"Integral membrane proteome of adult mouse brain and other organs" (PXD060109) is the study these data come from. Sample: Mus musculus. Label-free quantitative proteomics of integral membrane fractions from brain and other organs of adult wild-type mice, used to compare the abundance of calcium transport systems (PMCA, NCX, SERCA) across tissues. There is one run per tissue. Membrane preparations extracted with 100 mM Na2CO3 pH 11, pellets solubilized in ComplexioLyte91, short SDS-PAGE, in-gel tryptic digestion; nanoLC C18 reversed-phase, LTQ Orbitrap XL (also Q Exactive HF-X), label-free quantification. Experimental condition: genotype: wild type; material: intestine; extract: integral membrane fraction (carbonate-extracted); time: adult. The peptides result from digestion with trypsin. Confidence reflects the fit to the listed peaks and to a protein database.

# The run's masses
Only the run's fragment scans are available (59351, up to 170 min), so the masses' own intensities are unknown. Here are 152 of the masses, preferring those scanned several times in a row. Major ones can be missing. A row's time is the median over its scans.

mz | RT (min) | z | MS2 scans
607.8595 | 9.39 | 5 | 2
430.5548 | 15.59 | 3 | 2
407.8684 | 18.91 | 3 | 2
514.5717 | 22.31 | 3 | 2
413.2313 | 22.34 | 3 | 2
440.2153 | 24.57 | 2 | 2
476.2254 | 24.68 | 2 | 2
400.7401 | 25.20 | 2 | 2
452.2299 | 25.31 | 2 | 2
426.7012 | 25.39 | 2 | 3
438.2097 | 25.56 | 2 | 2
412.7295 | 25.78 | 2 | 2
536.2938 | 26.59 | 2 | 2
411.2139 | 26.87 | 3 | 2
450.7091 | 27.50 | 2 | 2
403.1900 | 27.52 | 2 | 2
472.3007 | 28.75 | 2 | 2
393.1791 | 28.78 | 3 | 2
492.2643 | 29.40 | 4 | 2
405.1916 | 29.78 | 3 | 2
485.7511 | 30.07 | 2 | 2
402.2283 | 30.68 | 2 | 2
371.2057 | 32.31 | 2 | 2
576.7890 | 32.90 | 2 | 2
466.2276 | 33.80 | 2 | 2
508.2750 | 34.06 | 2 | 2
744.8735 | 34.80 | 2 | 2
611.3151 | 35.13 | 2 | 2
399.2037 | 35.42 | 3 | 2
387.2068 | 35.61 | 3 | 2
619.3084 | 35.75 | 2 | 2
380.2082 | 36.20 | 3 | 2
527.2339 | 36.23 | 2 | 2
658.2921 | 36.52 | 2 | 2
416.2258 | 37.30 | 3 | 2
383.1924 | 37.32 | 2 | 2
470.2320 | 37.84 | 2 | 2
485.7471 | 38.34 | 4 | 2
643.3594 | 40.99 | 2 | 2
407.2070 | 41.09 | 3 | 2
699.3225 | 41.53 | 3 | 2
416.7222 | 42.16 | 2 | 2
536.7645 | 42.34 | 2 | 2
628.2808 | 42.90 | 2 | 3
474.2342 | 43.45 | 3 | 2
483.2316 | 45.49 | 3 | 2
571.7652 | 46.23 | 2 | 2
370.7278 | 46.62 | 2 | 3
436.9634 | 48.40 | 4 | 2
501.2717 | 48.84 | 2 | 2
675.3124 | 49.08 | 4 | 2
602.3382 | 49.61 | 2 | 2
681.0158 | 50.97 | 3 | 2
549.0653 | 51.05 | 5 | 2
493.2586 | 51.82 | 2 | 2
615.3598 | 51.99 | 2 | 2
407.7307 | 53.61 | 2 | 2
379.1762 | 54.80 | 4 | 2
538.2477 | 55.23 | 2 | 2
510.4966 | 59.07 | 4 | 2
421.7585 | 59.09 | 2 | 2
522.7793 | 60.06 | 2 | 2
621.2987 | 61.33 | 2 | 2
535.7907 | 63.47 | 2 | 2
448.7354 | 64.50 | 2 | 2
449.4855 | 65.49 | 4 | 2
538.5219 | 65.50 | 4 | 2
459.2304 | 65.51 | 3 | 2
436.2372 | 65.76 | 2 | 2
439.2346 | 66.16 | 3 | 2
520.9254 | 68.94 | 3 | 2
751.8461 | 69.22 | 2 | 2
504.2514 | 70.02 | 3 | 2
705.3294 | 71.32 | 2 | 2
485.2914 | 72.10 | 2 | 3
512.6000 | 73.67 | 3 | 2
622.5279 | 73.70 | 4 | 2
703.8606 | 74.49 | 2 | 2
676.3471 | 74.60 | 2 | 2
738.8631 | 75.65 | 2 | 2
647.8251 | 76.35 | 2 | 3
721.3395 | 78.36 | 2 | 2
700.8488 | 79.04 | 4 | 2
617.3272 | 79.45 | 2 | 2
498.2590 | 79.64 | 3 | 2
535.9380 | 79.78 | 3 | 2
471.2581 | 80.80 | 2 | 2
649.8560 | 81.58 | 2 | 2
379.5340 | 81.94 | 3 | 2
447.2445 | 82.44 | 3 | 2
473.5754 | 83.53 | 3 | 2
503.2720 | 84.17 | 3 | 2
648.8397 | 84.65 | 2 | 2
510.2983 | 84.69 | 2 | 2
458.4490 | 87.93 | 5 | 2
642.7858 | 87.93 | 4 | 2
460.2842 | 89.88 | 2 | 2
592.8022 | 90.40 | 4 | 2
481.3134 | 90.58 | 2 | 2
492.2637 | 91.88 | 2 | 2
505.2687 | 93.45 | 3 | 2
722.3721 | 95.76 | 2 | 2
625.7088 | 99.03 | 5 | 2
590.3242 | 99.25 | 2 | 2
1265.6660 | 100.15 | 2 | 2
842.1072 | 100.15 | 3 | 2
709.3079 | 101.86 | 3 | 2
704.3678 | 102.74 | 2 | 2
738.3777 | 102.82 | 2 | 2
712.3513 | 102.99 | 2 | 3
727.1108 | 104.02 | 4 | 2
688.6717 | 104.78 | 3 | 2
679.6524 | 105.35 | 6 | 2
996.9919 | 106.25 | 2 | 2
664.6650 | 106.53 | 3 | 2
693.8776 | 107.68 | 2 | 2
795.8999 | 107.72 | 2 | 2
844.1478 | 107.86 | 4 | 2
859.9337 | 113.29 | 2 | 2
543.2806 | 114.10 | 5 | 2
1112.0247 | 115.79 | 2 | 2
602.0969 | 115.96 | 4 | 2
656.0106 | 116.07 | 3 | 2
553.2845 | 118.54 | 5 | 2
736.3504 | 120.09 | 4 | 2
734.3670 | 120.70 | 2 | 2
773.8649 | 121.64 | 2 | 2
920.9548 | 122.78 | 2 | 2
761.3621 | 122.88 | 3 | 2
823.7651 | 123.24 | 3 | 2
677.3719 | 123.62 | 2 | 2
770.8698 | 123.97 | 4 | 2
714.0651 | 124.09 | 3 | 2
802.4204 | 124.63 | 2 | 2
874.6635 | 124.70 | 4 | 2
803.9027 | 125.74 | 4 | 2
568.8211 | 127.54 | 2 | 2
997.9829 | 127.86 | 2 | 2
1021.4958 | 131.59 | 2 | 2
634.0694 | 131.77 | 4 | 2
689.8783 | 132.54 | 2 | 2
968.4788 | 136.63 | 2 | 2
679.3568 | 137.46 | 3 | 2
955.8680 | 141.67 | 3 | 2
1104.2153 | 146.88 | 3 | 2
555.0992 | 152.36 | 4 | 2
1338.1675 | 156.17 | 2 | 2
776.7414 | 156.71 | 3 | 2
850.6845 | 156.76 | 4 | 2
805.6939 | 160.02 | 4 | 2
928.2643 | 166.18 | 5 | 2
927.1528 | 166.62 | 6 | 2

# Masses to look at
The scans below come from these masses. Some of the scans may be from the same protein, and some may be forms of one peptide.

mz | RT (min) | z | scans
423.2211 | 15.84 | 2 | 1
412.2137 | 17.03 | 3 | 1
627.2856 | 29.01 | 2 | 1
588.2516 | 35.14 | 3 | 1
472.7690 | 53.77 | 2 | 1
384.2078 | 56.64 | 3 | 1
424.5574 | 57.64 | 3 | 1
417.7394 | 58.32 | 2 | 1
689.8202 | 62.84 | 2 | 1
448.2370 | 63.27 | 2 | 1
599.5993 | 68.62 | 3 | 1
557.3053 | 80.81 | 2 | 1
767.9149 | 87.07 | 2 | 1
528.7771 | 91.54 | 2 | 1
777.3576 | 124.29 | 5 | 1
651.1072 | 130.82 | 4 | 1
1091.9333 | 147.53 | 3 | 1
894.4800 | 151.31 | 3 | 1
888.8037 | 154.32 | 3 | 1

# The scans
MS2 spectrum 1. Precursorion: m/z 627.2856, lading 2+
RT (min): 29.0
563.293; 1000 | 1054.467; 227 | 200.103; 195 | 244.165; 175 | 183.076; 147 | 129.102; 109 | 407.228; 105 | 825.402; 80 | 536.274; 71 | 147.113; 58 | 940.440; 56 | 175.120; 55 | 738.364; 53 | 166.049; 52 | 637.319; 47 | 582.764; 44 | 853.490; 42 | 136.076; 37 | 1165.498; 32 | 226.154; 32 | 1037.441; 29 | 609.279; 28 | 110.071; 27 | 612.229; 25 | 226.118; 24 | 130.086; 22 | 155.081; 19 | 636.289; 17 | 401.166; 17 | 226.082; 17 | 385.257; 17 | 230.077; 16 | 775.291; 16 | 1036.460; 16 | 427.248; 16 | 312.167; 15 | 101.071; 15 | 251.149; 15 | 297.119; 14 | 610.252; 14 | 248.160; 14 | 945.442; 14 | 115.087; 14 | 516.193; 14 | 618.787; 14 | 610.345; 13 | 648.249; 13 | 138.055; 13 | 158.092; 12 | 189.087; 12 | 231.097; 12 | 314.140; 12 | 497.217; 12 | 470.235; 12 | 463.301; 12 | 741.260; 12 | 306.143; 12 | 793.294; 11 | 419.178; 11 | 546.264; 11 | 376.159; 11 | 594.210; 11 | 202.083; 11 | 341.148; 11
First choice: AQNDSTTEYPK
Confidence in the match: 99%
Protein: UDP-N-acetylglucosamine transferase subunit ALG14 (Alg14, Q9D081)
Fragment annotation: 1054.467 (y9), 200.103 (b2), 244.165 (y2), 183.076 (b2-NH3), 129.102 (y1-H2O), 407.228 (y3), 825.402 (y7), 536.274 (y4), 147.113 (y1), 738.364 (y6), 637.319 (y5), 582.764 (y10-H2O^2+), 136.076 (imm(Y)), 1165.498 (y10-NH3), 226.154 (y2-H2O), 1037.441 (y9-NH3), 130.086 (y1-NH3), 230.077 (ND internal), 1036.460 (y9-H2O), 101.071 (imm(Q)), 297.119 (b3-NH3), 189.087 (ST internal), 231.097 (TE internal), 314.140 (b3), 419.178 (STTE internal), 202.083 (ND-CO internal)

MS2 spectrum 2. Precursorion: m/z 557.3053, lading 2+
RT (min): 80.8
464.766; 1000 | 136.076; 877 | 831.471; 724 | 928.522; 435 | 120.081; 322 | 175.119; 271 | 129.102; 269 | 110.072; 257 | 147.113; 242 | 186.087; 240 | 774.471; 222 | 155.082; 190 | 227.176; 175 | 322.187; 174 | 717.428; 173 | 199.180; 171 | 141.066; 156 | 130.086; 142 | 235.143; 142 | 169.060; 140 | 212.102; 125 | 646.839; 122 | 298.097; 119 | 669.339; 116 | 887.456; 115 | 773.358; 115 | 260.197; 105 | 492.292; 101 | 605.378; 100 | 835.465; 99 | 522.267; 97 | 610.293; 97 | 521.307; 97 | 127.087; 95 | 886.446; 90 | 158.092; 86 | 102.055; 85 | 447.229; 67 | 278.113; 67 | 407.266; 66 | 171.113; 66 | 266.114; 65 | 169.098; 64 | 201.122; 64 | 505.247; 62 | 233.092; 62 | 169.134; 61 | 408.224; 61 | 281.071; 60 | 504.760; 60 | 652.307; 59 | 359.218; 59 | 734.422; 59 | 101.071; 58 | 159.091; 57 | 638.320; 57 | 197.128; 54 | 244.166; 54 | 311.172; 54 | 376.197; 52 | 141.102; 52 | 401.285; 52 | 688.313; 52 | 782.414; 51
First choice: ANPGGPVNFLK
Confidence in the match: 99%
Protein: Toll-like receptor 3 (Tlr3, Q99MB1)
Fragment annotation: 464.766 (y9^2+), 831.471 (y8), 928.522 (y9), 120.081 (imm(F)), 129.102 (y1-H2O), 147.113 (y1), 186.087 (b2), 155.082 (PG internal), 717.428 (y6), 130.086 (y1-NH3), 169.060 (b2-NH3), 212.102 (NP internal), 260.197 (y2), 522.267 (PGGPVN internal), 521.307 (y4), 127.087 (PG-CO internal), 158.092 (a2), 407.266 (y3), 266.114 (b3-NH3), 169.134 (PV-CO internal), 408.224 (PGGPV internal), 359.218 (y6^2+), 197.128 (PV internal), 311.172 (PVN internal)

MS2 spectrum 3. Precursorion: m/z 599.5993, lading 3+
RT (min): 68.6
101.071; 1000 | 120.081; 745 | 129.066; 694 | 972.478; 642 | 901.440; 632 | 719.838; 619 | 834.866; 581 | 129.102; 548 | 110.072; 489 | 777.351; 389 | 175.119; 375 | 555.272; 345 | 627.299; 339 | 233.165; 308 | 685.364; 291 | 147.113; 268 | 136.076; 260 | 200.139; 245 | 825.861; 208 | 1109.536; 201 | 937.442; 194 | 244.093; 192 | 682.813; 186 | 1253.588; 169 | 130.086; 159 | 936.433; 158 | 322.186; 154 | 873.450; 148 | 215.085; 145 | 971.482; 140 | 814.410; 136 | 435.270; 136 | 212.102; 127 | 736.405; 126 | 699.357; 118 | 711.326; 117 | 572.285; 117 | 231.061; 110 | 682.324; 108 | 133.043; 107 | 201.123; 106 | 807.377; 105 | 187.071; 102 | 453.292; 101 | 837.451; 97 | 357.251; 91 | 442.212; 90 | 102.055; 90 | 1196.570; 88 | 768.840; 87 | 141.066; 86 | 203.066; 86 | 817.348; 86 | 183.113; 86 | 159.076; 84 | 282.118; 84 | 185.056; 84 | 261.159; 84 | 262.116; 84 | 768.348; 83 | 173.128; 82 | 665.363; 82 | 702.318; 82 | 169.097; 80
First choice: GADDGQGSHASESYLFR
Confidence in the match: 99%
Protein: NPC intracellular cholesterol transporter 1 (Npc1, O35604)
Fragment annotation: 101.071 (a2), 120.081 (imm(F)), 129.066 (b2), 972.478 (y8), 901.440 (y7), 719.838 (y13^2+), 834.866 (y15^2+), 110.072 (imm(H)), 777.351 (y14^2+), 175.119 (y1), 555.272 (y9^2+), 627.299 (y11^2+), 233.165 (LF-CO internal), 685.364 (y5), 136.076 (imm(Y)), 825.861 (y15-H2O^2+), 1109.536 (y9), 244.093 (b3), 682.813 (y12-NH3^2+), 1253.588 (y11), 322.186 (y2), 814.410 (y6), 435.270 (y3), 711.326 (y13-NH3^2+), 231.061 (DD internal), 682.324 (y12-H2O^2+), 187.071 (AD internal), 102.055 (imm(E)), 1196.570 (y10), 768.840 (y14-NH3^2+), 141.066 (AS-H2O internal), 203.066 (DD-CO internal), 159.076 (AS internal), 282.118 (GSH internal), 261.159 (LF internal), 768.348 (y14-H2O^2+)

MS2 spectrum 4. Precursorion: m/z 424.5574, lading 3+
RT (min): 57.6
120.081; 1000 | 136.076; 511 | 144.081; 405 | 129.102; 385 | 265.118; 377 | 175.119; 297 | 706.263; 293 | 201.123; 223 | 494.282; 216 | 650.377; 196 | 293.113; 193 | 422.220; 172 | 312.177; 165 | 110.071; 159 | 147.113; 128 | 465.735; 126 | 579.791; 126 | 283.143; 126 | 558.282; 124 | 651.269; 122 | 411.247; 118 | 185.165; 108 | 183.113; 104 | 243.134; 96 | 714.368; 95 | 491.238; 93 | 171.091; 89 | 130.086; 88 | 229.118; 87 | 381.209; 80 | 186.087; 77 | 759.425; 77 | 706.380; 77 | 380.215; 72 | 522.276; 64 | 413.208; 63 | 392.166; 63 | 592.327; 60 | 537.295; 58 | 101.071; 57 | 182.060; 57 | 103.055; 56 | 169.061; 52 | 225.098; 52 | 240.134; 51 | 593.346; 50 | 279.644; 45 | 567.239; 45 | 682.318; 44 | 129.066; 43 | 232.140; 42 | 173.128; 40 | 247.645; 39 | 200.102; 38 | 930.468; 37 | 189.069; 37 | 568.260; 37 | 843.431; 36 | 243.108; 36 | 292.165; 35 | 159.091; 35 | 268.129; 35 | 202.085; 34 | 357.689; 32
First choice: LDLSHNGLSSTK
Confidence in the match: 99%
Protein: Toll-like receptor 3 (Tlr3, Q99MB1)
Fragment annotation: 129.102 (y1-H2O), 201.123 (a2), 422.220 (y4), 110.071 (imm(H)), 147.113 (y1), 465.735 (y9^2+), 579.791 (y11^2+), 130.086 (y1-NH3), 229.118 (b2), 706.380 (y7), 522.276 (y10^2+), 413.208 (y8-H2O^2+), 592.327 (y6), 930.468 (y9), 843.431 (y8)
Further peaks fit a co-eluting peptide: FYKENLGQGVM(+15.99)VHR (4+, m/z 424.22): 175.119 (y1), 312.177 (y2), 411.247 (y3), 558.282 (y4), 682.318 (b5), 714.368 (y6)

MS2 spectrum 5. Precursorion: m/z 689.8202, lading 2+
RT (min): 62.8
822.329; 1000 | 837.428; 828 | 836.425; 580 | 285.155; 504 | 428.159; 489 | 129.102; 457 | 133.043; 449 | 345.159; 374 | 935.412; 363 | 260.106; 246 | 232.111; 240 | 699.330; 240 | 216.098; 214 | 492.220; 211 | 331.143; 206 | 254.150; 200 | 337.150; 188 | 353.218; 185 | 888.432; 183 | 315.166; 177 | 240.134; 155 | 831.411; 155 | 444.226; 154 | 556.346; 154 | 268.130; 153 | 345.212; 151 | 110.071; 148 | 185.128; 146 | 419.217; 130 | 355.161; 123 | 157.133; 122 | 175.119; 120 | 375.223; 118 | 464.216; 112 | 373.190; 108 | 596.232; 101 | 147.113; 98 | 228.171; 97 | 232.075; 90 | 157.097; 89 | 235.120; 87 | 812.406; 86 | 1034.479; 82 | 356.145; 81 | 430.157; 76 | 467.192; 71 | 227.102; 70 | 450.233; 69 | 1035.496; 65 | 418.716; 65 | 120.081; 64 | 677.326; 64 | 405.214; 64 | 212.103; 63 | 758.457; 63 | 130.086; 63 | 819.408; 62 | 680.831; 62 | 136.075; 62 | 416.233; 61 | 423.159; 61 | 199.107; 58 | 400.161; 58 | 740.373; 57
First choice: none found

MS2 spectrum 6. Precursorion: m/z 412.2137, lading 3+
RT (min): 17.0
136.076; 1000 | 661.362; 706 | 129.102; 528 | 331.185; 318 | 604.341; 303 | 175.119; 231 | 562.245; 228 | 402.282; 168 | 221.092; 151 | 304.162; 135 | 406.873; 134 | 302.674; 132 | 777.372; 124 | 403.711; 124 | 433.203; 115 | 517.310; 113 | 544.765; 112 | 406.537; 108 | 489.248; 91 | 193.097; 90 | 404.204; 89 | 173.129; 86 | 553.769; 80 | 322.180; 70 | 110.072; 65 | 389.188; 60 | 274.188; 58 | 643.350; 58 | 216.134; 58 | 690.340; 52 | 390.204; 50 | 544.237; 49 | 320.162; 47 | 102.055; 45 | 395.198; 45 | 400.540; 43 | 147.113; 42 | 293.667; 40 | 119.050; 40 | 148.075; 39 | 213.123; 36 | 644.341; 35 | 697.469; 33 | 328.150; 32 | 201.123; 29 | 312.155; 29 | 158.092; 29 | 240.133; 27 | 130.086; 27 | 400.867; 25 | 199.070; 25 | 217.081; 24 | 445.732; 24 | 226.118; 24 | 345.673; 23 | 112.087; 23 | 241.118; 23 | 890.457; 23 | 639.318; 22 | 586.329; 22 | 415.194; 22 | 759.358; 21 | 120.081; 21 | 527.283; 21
First choice: KESLSKEEER
Confidence in the match: 99%
Protein: Iron-sulfur clusters transporter ABCB7, mitochondrial (Abcb7, Q61102)
Fragment annotation: 175.119 (y1), 562.245 (y4), 304.162 (y2), 406.873 (parent-NH3^3+ iso1), 777.372 (y6), 433.203 (y3), 544.765 (y9-H2O^2+), 406.537 (parent-NH3^3+), 489.248 (y8^2+), 553.769 (y9^2+), 389.188 (y6^2+), 690.340 (y5), 544.237 (y4-H2O), 102.055 (imm(E)), 328.150 (b3-NH3), 158.092 (y1-NH3), 240.133 (b2-H2O), 445.732 (y7^2+), 345.673 (y5^2+), 112.087 (imm(R-NH3)), 241.118 (b2-NH3), 890.457 (y7), 415.194 (y3-H2O), 759.358 (y6-H2O), 527.283 (b5-H2O)
Further peaks fit a co-eluting peptide: YGSDKVR (2+, m/z 412.72): 221.092 (b2), 274.188 (y2), 402.282 (y3), 517.310 (y4), 604.341 (y5), 661.362 (y6)

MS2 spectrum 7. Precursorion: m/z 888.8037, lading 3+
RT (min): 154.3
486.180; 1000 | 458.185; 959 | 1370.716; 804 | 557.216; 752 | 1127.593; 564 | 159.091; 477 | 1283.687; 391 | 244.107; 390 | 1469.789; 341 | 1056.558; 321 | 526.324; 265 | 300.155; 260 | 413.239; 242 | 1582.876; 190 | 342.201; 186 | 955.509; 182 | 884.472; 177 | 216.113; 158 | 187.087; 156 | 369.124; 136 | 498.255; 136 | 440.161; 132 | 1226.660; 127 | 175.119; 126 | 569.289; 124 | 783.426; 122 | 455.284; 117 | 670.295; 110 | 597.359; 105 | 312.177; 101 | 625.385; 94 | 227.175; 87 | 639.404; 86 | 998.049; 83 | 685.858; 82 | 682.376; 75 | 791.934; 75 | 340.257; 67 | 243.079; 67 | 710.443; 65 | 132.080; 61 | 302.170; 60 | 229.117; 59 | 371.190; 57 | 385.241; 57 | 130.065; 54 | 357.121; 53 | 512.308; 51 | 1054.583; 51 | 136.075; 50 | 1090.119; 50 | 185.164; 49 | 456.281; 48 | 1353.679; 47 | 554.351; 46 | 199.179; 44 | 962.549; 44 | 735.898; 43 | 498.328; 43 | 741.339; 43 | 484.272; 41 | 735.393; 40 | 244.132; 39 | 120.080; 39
First choice: (-17.03)-QMGWALADLLLVSGVATATTLAWHR
Confidence in the match: 99%
Protein: Translocator protein (Tspo, P50637)
Fragment annotation: 486.180 (b4), 458.185 (a4), 1370.716 (y13), 557.216 (b5), 1127.593 (y10), 159.091 (imm(W)), 1283.687 (y12), 244.107 (GW internal), 1469.789 (y14), 1056.558 (y9), 300.155 (LAD internal), 413.239 (LADL internal), 1582.876 (y15), 342.201 (DLL internal), 955.509 (y8), 884.472 (y7), 216.113 (GW-CO internal), 498.255 (y3), 1226.660 (y11), 175.119 (y1), 569.289 (y4), 783.426 (y6), 455.284 (DLLL internal), 670.295 (b6), 312.177 (y2), 227.175 (LL internal), 998.049 (y19^2+), 685.858 (y13^2+), 682.376 (y5), 791.934 (y15^2+), 340.257 (LLL internal), 243.079 (b2), 229.117 (DL internal), 371.190 (ALAD internal), 1054.583 (y20^2+), 1090.119 (y21^2+), 1353.679 (y13-NH3), 199.179 (LL-CO internal), 735.898 (y14^2+ iso1), 741.339 (b7), 735.393 (y14^2+)

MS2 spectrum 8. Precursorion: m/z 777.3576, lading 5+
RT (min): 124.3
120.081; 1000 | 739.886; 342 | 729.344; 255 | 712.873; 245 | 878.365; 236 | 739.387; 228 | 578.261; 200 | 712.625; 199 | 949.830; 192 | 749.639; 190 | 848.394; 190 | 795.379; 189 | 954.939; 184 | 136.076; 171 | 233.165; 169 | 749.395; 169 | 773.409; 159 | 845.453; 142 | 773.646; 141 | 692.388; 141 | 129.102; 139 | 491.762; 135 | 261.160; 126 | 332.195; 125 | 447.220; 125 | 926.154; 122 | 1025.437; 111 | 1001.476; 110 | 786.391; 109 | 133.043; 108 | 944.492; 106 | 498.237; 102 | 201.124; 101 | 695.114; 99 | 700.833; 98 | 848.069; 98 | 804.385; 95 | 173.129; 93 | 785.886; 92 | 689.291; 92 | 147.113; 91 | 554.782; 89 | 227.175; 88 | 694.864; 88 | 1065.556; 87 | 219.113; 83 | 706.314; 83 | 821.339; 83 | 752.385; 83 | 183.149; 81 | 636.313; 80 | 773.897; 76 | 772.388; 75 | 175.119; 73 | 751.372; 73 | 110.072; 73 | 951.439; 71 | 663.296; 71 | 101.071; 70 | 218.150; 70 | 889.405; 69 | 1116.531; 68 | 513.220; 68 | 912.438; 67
First choice: not identified

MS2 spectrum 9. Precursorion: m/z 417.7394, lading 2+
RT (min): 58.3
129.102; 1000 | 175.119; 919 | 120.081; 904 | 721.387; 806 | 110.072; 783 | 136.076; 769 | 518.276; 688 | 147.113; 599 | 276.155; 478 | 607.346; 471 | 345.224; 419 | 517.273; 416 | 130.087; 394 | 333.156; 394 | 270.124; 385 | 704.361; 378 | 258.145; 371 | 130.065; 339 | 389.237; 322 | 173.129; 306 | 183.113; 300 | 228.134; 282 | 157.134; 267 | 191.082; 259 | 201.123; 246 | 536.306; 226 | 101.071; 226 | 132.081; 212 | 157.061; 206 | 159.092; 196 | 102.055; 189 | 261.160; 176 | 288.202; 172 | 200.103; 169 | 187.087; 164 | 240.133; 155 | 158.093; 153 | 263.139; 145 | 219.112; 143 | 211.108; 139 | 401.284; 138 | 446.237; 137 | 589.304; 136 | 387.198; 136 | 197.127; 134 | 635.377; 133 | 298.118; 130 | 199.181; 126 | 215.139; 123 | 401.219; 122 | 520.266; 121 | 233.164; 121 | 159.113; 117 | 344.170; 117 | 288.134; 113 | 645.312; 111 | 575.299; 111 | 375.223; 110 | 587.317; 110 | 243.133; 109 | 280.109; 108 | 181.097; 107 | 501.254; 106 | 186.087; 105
First choice: INAFIEK
Confidence in the match: 95%
Protein: Alpha-1,6-mannosylglycoprotein 6-beta-N-acetylglucosaminyltransferase A (Mgat5, Q8R4G6) (or a close relative)
Fragment annotation: 129.102 (y1-H2O), 120.081 (imm(F)), 721.387 (y6), 147.113 (y1), 276.155 (y2), 607.346 (y5), 130.087 (y1-NH3), 333.156 (NAF internal), 704.361 (y6-NH3), 258.145 (y2-H2O), 389.237 (y3), 228.134 (b2), 536.306 (y4), 102.055 (imm(E)), 211.108 (b2-NH3), 446.237 (b4)

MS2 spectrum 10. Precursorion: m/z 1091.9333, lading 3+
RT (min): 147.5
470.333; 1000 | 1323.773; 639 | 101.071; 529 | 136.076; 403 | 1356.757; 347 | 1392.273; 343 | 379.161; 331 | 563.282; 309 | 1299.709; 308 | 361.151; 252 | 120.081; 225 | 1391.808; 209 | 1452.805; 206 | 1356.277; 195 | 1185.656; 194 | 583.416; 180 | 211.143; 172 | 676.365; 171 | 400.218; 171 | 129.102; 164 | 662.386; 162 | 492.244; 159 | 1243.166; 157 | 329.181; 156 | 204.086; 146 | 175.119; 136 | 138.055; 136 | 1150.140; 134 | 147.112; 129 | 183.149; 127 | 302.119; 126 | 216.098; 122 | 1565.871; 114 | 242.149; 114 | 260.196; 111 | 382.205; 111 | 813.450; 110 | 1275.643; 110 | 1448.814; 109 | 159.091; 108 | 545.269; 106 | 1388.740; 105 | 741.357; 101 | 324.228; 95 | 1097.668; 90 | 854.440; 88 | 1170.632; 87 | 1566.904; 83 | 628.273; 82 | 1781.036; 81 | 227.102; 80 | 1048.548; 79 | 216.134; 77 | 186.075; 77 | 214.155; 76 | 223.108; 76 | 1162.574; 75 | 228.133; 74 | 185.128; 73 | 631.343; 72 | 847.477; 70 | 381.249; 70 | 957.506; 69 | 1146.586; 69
First choice: YSQLAILDAGFNSISKLEPELC(+57.02)QILPLLK
Confidence in the match: 99%
Protein: Toll-like receptor 3 (Tlr3, Q99MB1)
Fragment annotation: 470.333 (y4), 1323.773 (y11), 101.071 (imm(Q)), 136.076 (imm(Y)), 379.161 (b3), 563.282 (b5), 1299.709 (y23^2+), 361.151 (b3-H2O), 120.081 (imm(F)), 1452.805 (y12), 1185.656 (y21^2+), 583.416 (y5), 211.143 (LP internal), 676.365 (b6), 400.218 (SQLA internal), 129.102 (y1-H2O), 662.386 (y11^2+), 492.244 (b4), 1243.166 (y22^2+), 329.181 (SQL internal), 1150.140 (y20^2+), 147.112 (y1), 183.149 (LP-CO internal), 216.098 (SQ internal), 242.149 (QL internal), 260.196 (y2), 1275.643 (b12-H2O), 545.269 (b5-H2O), 741.357 (PELC(+57.02)QI internal), 324.228 (ILP internal), 1097.668 (y9), 628.273 (PELC(+57.02)Q internal), 1781.036 (y15), 227.102 (EP internal), 216.134 (SK internal), 214.155 (QL-CO internal), 223.108 (a2), 1162.574 (b11-NH3), 185.128 (LA internal), 957.506 (b9-H2O)

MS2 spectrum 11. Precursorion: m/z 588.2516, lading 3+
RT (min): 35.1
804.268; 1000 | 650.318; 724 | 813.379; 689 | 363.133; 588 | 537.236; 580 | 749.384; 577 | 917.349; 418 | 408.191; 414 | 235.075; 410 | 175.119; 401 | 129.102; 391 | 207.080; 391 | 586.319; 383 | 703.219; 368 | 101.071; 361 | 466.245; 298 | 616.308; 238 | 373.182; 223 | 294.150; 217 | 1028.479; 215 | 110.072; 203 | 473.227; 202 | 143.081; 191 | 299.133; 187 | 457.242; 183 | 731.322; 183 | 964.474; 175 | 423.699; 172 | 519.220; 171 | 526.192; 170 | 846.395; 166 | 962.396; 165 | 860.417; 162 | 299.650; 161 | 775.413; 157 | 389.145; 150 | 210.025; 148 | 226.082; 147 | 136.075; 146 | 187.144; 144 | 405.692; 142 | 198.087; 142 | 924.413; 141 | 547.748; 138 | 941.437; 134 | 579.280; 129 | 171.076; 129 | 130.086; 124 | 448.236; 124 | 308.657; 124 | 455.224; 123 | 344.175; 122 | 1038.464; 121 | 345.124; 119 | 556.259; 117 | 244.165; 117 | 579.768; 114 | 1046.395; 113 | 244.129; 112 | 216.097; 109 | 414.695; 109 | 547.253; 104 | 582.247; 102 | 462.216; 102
First choice: no confident match

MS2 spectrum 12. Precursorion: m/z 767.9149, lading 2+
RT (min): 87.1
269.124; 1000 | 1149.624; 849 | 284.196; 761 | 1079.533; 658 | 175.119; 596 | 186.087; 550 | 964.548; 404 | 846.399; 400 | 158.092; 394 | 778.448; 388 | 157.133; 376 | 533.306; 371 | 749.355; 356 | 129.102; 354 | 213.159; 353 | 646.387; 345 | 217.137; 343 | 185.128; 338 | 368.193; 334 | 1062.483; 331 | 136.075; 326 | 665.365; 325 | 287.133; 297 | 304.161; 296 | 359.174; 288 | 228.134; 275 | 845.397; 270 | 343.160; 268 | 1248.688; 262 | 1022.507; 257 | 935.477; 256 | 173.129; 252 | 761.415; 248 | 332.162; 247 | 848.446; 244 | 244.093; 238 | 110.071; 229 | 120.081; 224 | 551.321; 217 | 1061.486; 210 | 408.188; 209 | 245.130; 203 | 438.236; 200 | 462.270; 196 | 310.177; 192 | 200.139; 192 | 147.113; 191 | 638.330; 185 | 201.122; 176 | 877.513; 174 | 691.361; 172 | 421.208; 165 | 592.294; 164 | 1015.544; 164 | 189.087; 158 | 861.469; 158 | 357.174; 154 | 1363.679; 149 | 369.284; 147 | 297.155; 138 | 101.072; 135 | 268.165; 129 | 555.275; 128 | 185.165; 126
First choice: NATVGQSVLNIQYK
Confidence in the match: 99%
Protein: Peroxisome biogenesis factor 2 (Pex2, Q91YZ5)
Fragment annotation: 269.124 (b3-H2O), 1149.624 (y10), 186.087 (b2), 964.548 (y8), 158.092 (a2), 778.448 (y6), 129.102 (y1-H2O), 368.193 (b4-H2O), 136.075 (imm(Y)), 665.365 (y5), 287.133 (b3), 1248.688 (y11), 761.415 (y6-NH3), 551.321 (y4), 438.236 (y3), 310.177 (y2), 147.113 (y1), 877.513 (y7), 421.208 (y3-NH3), 101.072 (imm(Q))
Further peaks fit a co-eluting peptide: LAM(+15.99)LQEHVGNLGSSSDLASTVR (3+, m/z 767.72): 175.119 (y1), 185.128 (b2), 332.162 (b3), 462.270 (y4), 533.306 (y5), 646.387 (y6), 848.446 (y8), 935.477 (y9), 1022.507 (y10), 1079.533 (y11), 1363.679 (y14)

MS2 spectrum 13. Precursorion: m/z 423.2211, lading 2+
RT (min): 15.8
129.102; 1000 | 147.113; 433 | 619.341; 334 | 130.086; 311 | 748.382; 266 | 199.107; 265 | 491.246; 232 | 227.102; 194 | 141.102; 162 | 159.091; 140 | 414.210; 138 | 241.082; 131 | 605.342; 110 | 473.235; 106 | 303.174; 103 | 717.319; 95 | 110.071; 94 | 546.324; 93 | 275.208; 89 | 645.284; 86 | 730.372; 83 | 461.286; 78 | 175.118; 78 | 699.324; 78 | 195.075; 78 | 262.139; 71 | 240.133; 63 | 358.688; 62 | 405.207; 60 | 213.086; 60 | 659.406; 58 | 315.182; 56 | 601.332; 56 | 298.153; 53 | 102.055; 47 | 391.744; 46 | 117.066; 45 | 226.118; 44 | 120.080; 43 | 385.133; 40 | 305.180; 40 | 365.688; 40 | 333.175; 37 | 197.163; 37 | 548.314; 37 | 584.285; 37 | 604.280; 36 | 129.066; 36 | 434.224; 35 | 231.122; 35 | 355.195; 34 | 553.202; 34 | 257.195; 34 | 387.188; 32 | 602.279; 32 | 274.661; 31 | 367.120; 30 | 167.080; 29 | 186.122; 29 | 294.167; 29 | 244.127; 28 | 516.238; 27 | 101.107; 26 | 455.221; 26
First choice: PEKGTADK
Confidence in the match: 99%
Protein: Large ribosomal subunit protein uL4 (Rpl4, Q9D8E6)
Fragment annotation: 129.102 (y1-H2O), 147.113 (y1), 619.341 (y6), 130.086 (y1-NH3), 748.382 (y7), 199.107 (a2), 491.246 (y5), 227.102 (b2), 473.235 (y5-H2O), 730.372 (y7-H2O), 699.324 (b7), 262.139 (y2), 601.332 (y6-H2O), 102.055 (imm(E)), 365.688 (y7-H2O^2+), 333.175 (y3), 434.224 (y4), 355.195 (b3), 186.122 (KG internal), 244.127 (y2-H2O), 101.107 (imm(K))

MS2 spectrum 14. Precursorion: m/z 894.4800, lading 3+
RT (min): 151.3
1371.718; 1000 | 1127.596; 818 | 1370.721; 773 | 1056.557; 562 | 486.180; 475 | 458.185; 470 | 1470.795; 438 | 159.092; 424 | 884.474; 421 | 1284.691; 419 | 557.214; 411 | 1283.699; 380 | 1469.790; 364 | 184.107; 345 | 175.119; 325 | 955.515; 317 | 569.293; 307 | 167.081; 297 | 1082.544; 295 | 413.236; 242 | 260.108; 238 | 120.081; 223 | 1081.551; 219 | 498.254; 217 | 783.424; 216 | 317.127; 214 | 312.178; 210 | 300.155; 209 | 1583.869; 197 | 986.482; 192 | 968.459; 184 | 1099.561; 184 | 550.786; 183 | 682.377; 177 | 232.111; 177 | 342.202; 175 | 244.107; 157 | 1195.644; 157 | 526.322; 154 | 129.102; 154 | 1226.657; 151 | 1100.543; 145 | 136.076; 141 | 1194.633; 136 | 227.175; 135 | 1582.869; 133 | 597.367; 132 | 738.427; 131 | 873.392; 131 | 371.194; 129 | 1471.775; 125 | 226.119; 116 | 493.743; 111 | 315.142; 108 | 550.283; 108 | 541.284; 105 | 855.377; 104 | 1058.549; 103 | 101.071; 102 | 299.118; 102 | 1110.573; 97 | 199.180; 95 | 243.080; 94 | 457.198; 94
Against scan 7, the neutral mass is about 17.03 Da heavier. Recurring here: scan 7's y8, y9, y10, y11, y12, y13, y14 and y15. Shifted by that mass: that scan's b2 to 260.108.
First choice: QMGWALADLLLVSGVATATTLAWHR
Confidence in the match: 99%
Protein: Translocator protein (Tspo, P50637)
Fragment annotation: 1371.718 (y13 iso1), 1127.596 (y10), 1370.721 (y13), 1056.557 (y9), 486.180 (b4-NH3), 1470.795 (y14 iso1), 159.092 (imm(W)), 884.474 (y7), 1284.691 (y12 iso1), 557.214 (b5-NH3), 1283.699 (y12), 1469.790 (y14), 175.119 (y1), 955.515 (y8), 569.293 (y4), 1082.544 (b10-NH3), 260.108 (b2), 1081.551 (b10-H2O), 498.254 (y3), 783.424 (y6), 317.127 (b3), 312.178 (y2), 300.155 (LAD internal), 1583.869 (y15 iso1), 986.482 (b9), 968.459 (b9-H2O), 1099.561 (b10), 682.377 (y5), 232.111 (a2), 342.202 (DLL internal), 244.107 (GW internal), 1195.644 (b11-H2O iso1), 1226.657 (y11), 1194.633 (b11-H2O), 227.175 (LL internal), 1582.869 (y15), 873.392 (b8), 371.194 (ALAD internal), 855.377 (b8-H2O), 101.071 (a1), 299.118 (b3-H2O), 1110.573 (y10-NH3), 199.180 (LL-CO internal), 243.080 (b2-NH3)

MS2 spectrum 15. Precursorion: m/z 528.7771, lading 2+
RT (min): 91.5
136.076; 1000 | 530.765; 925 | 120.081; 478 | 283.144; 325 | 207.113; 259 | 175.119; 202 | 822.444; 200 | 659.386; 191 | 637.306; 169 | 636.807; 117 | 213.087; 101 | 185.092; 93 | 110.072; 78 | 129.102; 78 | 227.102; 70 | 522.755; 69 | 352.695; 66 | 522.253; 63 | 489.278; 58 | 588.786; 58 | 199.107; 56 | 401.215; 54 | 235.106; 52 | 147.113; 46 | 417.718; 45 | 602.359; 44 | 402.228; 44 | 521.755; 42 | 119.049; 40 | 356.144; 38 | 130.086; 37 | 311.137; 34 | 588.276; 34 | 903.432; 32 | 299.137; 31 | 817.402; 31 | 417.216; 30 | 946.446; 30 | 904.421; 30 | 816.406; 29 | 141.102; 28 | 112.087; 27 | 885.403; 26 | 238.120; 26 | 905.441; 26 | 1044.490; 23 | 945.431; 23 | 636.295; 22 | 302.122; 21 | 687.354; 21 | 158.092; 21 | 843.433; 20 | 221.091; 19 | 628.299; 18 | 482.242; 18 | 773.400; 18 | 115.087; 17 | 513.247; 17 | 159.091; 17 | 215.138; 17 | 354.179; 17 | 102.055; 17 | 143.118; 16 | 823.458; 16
First choice: SFYGLSNLR
Confidence in the match: 99%
Protein: Toll-like receptor 3 (Tlr3, Q99MB1)
Fragment annotation: 136.076 (imm(Y)), 120.081 (imm(F)), 283.144 (FY-CO internal), 207.113 (a2), 175.119 (y1), 822.444 (y7), 659.386 (y6), 637.306 (b6-H2O), 489.278 (y4), 235.106 (b2), 602.359 (y5), 311.137 (FY internal), 112.087 (imm(R-NH3)), 158.092 (y1-NH3), 221.091 (YG internal)

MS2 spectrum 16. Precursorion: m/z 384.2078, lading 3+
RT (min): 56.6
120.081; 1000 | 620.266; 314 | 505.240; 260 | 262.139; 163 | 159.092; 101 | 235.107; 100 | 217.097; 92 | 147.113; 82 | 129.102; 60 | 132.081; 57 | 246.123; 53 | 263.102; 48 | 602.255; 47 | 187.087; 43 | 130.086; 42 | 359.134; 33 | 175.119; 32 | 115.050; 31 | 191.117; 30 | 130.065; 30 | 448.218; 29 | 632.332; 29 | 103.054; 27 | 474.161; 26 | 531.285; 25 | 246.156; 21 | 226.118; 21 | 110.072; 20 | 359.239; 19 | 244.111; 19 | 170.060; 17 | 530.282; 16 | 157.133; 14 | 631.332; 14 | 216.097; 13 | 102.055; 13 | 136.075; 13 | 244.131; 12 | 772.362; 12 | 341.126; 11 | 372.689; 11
First choice: unknown

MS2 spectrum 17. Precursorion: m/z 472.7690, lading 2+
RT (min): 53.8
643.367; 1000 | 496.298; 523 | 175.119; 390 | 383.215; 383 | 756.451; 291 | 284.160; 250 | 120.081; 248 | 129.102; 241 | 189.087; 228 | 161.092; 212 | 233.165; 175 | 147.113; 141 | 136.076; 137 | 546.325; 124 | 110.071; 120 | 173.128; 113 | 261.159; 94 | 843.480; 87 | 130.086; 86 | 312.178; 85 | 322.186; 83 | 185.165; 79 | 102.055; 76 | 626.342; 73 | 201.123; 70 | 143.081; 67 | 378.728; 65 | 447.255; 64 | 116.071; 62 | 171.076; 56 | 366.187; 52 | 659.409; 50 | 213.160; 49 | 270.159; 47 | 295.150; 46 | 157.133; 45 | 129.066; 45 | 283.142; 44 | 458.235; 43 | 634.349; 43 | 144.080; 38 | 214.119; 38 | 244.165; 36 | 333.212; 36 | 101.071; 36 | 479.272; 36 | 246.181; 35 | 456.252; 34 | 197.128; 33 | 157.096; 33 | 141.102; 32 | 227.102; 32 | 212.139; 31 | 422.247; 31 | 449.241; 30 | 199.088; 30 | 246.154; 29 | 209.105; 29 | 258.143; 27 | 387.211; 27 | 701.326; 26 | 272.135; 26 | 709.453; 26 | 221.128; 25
First choice: TSIFIAHR
Confidence in the match: 99%
Protein: Iron-sulfur clusters transporter ABCB7, mitochondrial (Abcb7, Q61102)
Fragment annotation: 643.367 (y5), 496.298 (y4), 175.119 (y1), 383.215 (y3), 756.451 (y6), 284.160 (b3-H2O), 120.081 (imm(F)), 189.087 (b2), 161.092 (a2), 233.165 (IF-CO internal), 110.071 (imm(H)), 173.128 (SI-CO internal), 261.159 (IF internal), 843.480 (y7), 312.178 (y2), 322.186 (y5^2+), 626.342 (y5-NH3), 201.123 (SI internal), 378.728 (y6^2+), 171.076 (b2-H2O), 366.187 (y3-NH3), 295.150 (y2-NH3), 479.272 (y4-NH3), 422.247 (y7^2+), 449.241 (b4), 209.105 (AH internal)

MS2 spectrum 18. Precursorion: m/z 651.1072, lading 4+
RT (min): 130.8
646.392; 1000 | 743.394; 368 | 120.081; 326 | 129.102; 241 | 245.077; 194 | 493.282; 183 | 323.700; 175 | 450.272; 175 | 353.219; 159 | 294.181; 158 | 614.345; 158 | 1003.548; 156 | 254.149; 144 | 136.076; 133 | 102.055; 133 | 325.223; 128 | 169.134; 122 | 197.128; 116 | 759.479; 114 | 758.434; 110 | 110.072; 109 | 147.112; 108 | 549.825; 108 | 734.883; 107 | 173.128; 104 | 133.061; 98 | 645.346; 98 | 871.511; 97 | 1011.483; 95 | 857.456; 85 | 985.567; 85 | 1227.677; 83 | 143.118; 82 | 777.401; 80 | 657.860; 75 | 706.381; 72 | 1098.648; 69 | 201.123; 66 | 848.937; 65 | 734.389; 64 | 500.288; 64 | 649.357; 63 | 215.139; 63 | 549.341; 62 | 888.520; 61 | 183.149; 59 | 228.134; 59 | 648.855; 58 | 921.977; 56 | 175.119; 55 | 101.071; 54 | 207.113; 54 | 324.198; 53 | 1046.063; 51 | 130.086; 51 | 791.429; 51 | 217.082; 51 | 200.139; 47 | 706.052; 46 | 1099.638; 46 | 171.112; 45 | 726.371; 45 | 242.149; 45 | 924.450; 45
First choice: GLSHLHILNLESNGLDEIPVGVFK
Confidence in the match: 99%
Protein: Toll-like receptor 3 (Tlr3, Q99MB1)
Fragment annotation: 646.392 (y6), 743.394 (b14^2+), 120.081 (imm(F)), 129.102 (y1-H2O), 245.077 (DE internal), 493.282 (b9^2+), 323.700 (y6^2+), 450.272 (y4), 353.219 (PVGV internal), 294.181 (y2), 614.345 (b11^2+), 1003.548 (y9), 254.149 (PVG internal), 102.055 (imm(E)), 197.128 (y3^2+), 759.479 (y7), 758.434 (b7), 110.072 (imm(H)), 147.112 (y1), 549.825 (b10^2+), 734.883 (b14-NH3^2+), 173.128 (LS-CO internal), 645.346 (b6), 871.511 (b8), 857.456 (b16^2+), 985.567 (b9), 1227.677 (b11), 143.118 (a2), 657.860 (b12^2+), 706.381 (b13-NH3^2+), 1098.648 (b10), 201.123 (LS internal), 848.937 (b16-NH3^2+), 734.389 (b14-H2O^2+), 500.288 (PVGVF internal), 649.357 (b12-NH3^2+), 549.341 (y5), 888.520 (y8), 228.134 (LN internal), 648.855 (b12-H2O^2+), 921.977 (b17^2+), 130.086 (y1-NH3), 791.429 (b15-NH3^2+), 217.082 (ES internal), 200.139 (LN-CO internal), 171.112 (b2)

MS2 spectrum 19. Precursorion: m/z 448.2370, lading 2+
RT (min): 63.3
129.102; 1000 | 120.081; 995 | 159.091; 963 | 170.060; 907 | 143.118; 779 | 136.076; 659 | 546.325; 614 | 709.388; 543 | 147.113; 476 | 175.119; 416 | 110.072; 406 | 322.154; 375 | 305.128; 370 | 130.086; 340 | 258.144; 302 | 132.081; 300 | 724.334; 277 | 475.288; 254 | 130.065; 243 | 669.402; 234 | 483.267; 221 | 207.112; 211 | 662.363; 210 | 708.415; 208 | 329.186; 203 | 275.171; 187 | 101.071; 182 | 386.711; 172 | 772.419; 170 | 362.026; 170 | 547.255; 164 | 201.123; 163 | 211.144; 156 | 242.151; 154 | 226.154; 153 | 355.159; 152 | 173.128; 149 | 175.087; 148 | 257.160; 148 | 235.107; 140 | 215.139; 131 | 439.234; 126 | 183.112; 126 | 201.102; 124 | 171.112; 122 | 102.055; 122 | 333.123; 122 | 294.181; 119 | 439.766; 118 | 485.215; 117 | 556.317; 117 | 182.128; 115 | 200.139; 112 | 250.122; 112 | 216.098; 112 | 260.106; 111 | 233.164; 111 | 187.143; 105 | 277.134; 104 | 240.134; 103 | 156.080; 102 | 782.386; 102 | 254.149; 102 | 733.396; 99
First choice: WYASLQK
Confidence in the match: 99%
Protein: Translocator protein (Tspo, P50637)
Fragment annotation: 129.102 (y1-H2O), 159.091 (imm(W)), 136.076 (imm(Y)), 546.325 (y5), 709.388 (y6), 147.113 (y1), 322.154 (a2), 130.086 (y1-NH3), 258.144 (y2-NH3), 475.288 (y4), 275.171 (y2), 101.071 (imm(Q)), 257.160 (y2-H2O), 439.234 (parent-H2O^2+)

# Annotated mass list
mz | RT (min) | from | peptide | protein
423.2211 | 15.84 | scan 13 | PEKGTADK | Rpl4
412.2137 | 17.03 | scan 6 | KESLSKEEER | Abcb7
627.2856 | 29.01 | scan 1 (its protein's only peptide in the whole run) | AQNDSTTEYPK | Alg14 (rests on one peptide)
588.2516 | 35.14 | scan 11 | unassigned | -
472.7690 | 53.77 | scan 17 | TSIFIAHR | Abcb7
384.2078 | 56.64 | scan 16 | unassigned | -
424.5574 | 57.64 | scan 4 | LDLSHNGLSSTK | Tlr3
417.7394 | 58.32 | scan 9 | INAFIEK | Mgat5 (or a close relative)
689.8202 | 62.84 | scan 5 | unassigned | -
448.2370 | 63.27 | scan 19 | WYASLQK | Tspo
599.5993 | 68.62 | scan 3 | GADDGQGSHASESYLFR | Npc1
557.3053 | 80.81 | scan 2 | ANPGGPVNFLK | Tlr3
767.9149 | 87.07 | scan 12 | NATVGQSVLNIQYK | Pex2
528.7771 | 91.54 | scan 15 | SFYGLSNLR | Tlr3
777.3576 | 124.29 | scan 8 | unassigned | -
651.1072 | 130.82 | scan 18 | GLSHLHILNLESNGLDEIPVGVFK | Tlr3
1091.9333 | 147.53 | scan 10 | YSQLAILDAGFNSISKLEPELC(+57.02)QILPLLK | Tlr3
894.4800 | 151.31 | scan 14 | QMGWALADLLLVSGVATATTLAWHR | Tspo
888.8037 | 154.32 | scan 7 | (-17.03)-QMGWALADLLLVSGVATATTLAWHR | Tspo

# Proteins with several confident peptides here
- Scans 2, 4, 10, 15 and 18: 5 peptides of Toll-like receptor 3 (Tlr3, Q99MB1). These scans cover residues 75-103, 153-164, 318-326 and 550-584 of its 905 residues.
- Scans 6 and 17: 2 peptides of Iron-sulfur clusters transporter ABCB7, mitochondrial (Abcb7, Q61102). These scans cover residues 659-666 and 724-733 of its 752 residues.
- Scans 7, 14 and 19: 2 peptides of Translocator protein (Tspo, P50637). These scans cover residues 33-39 and 104-128 of its 169 residues.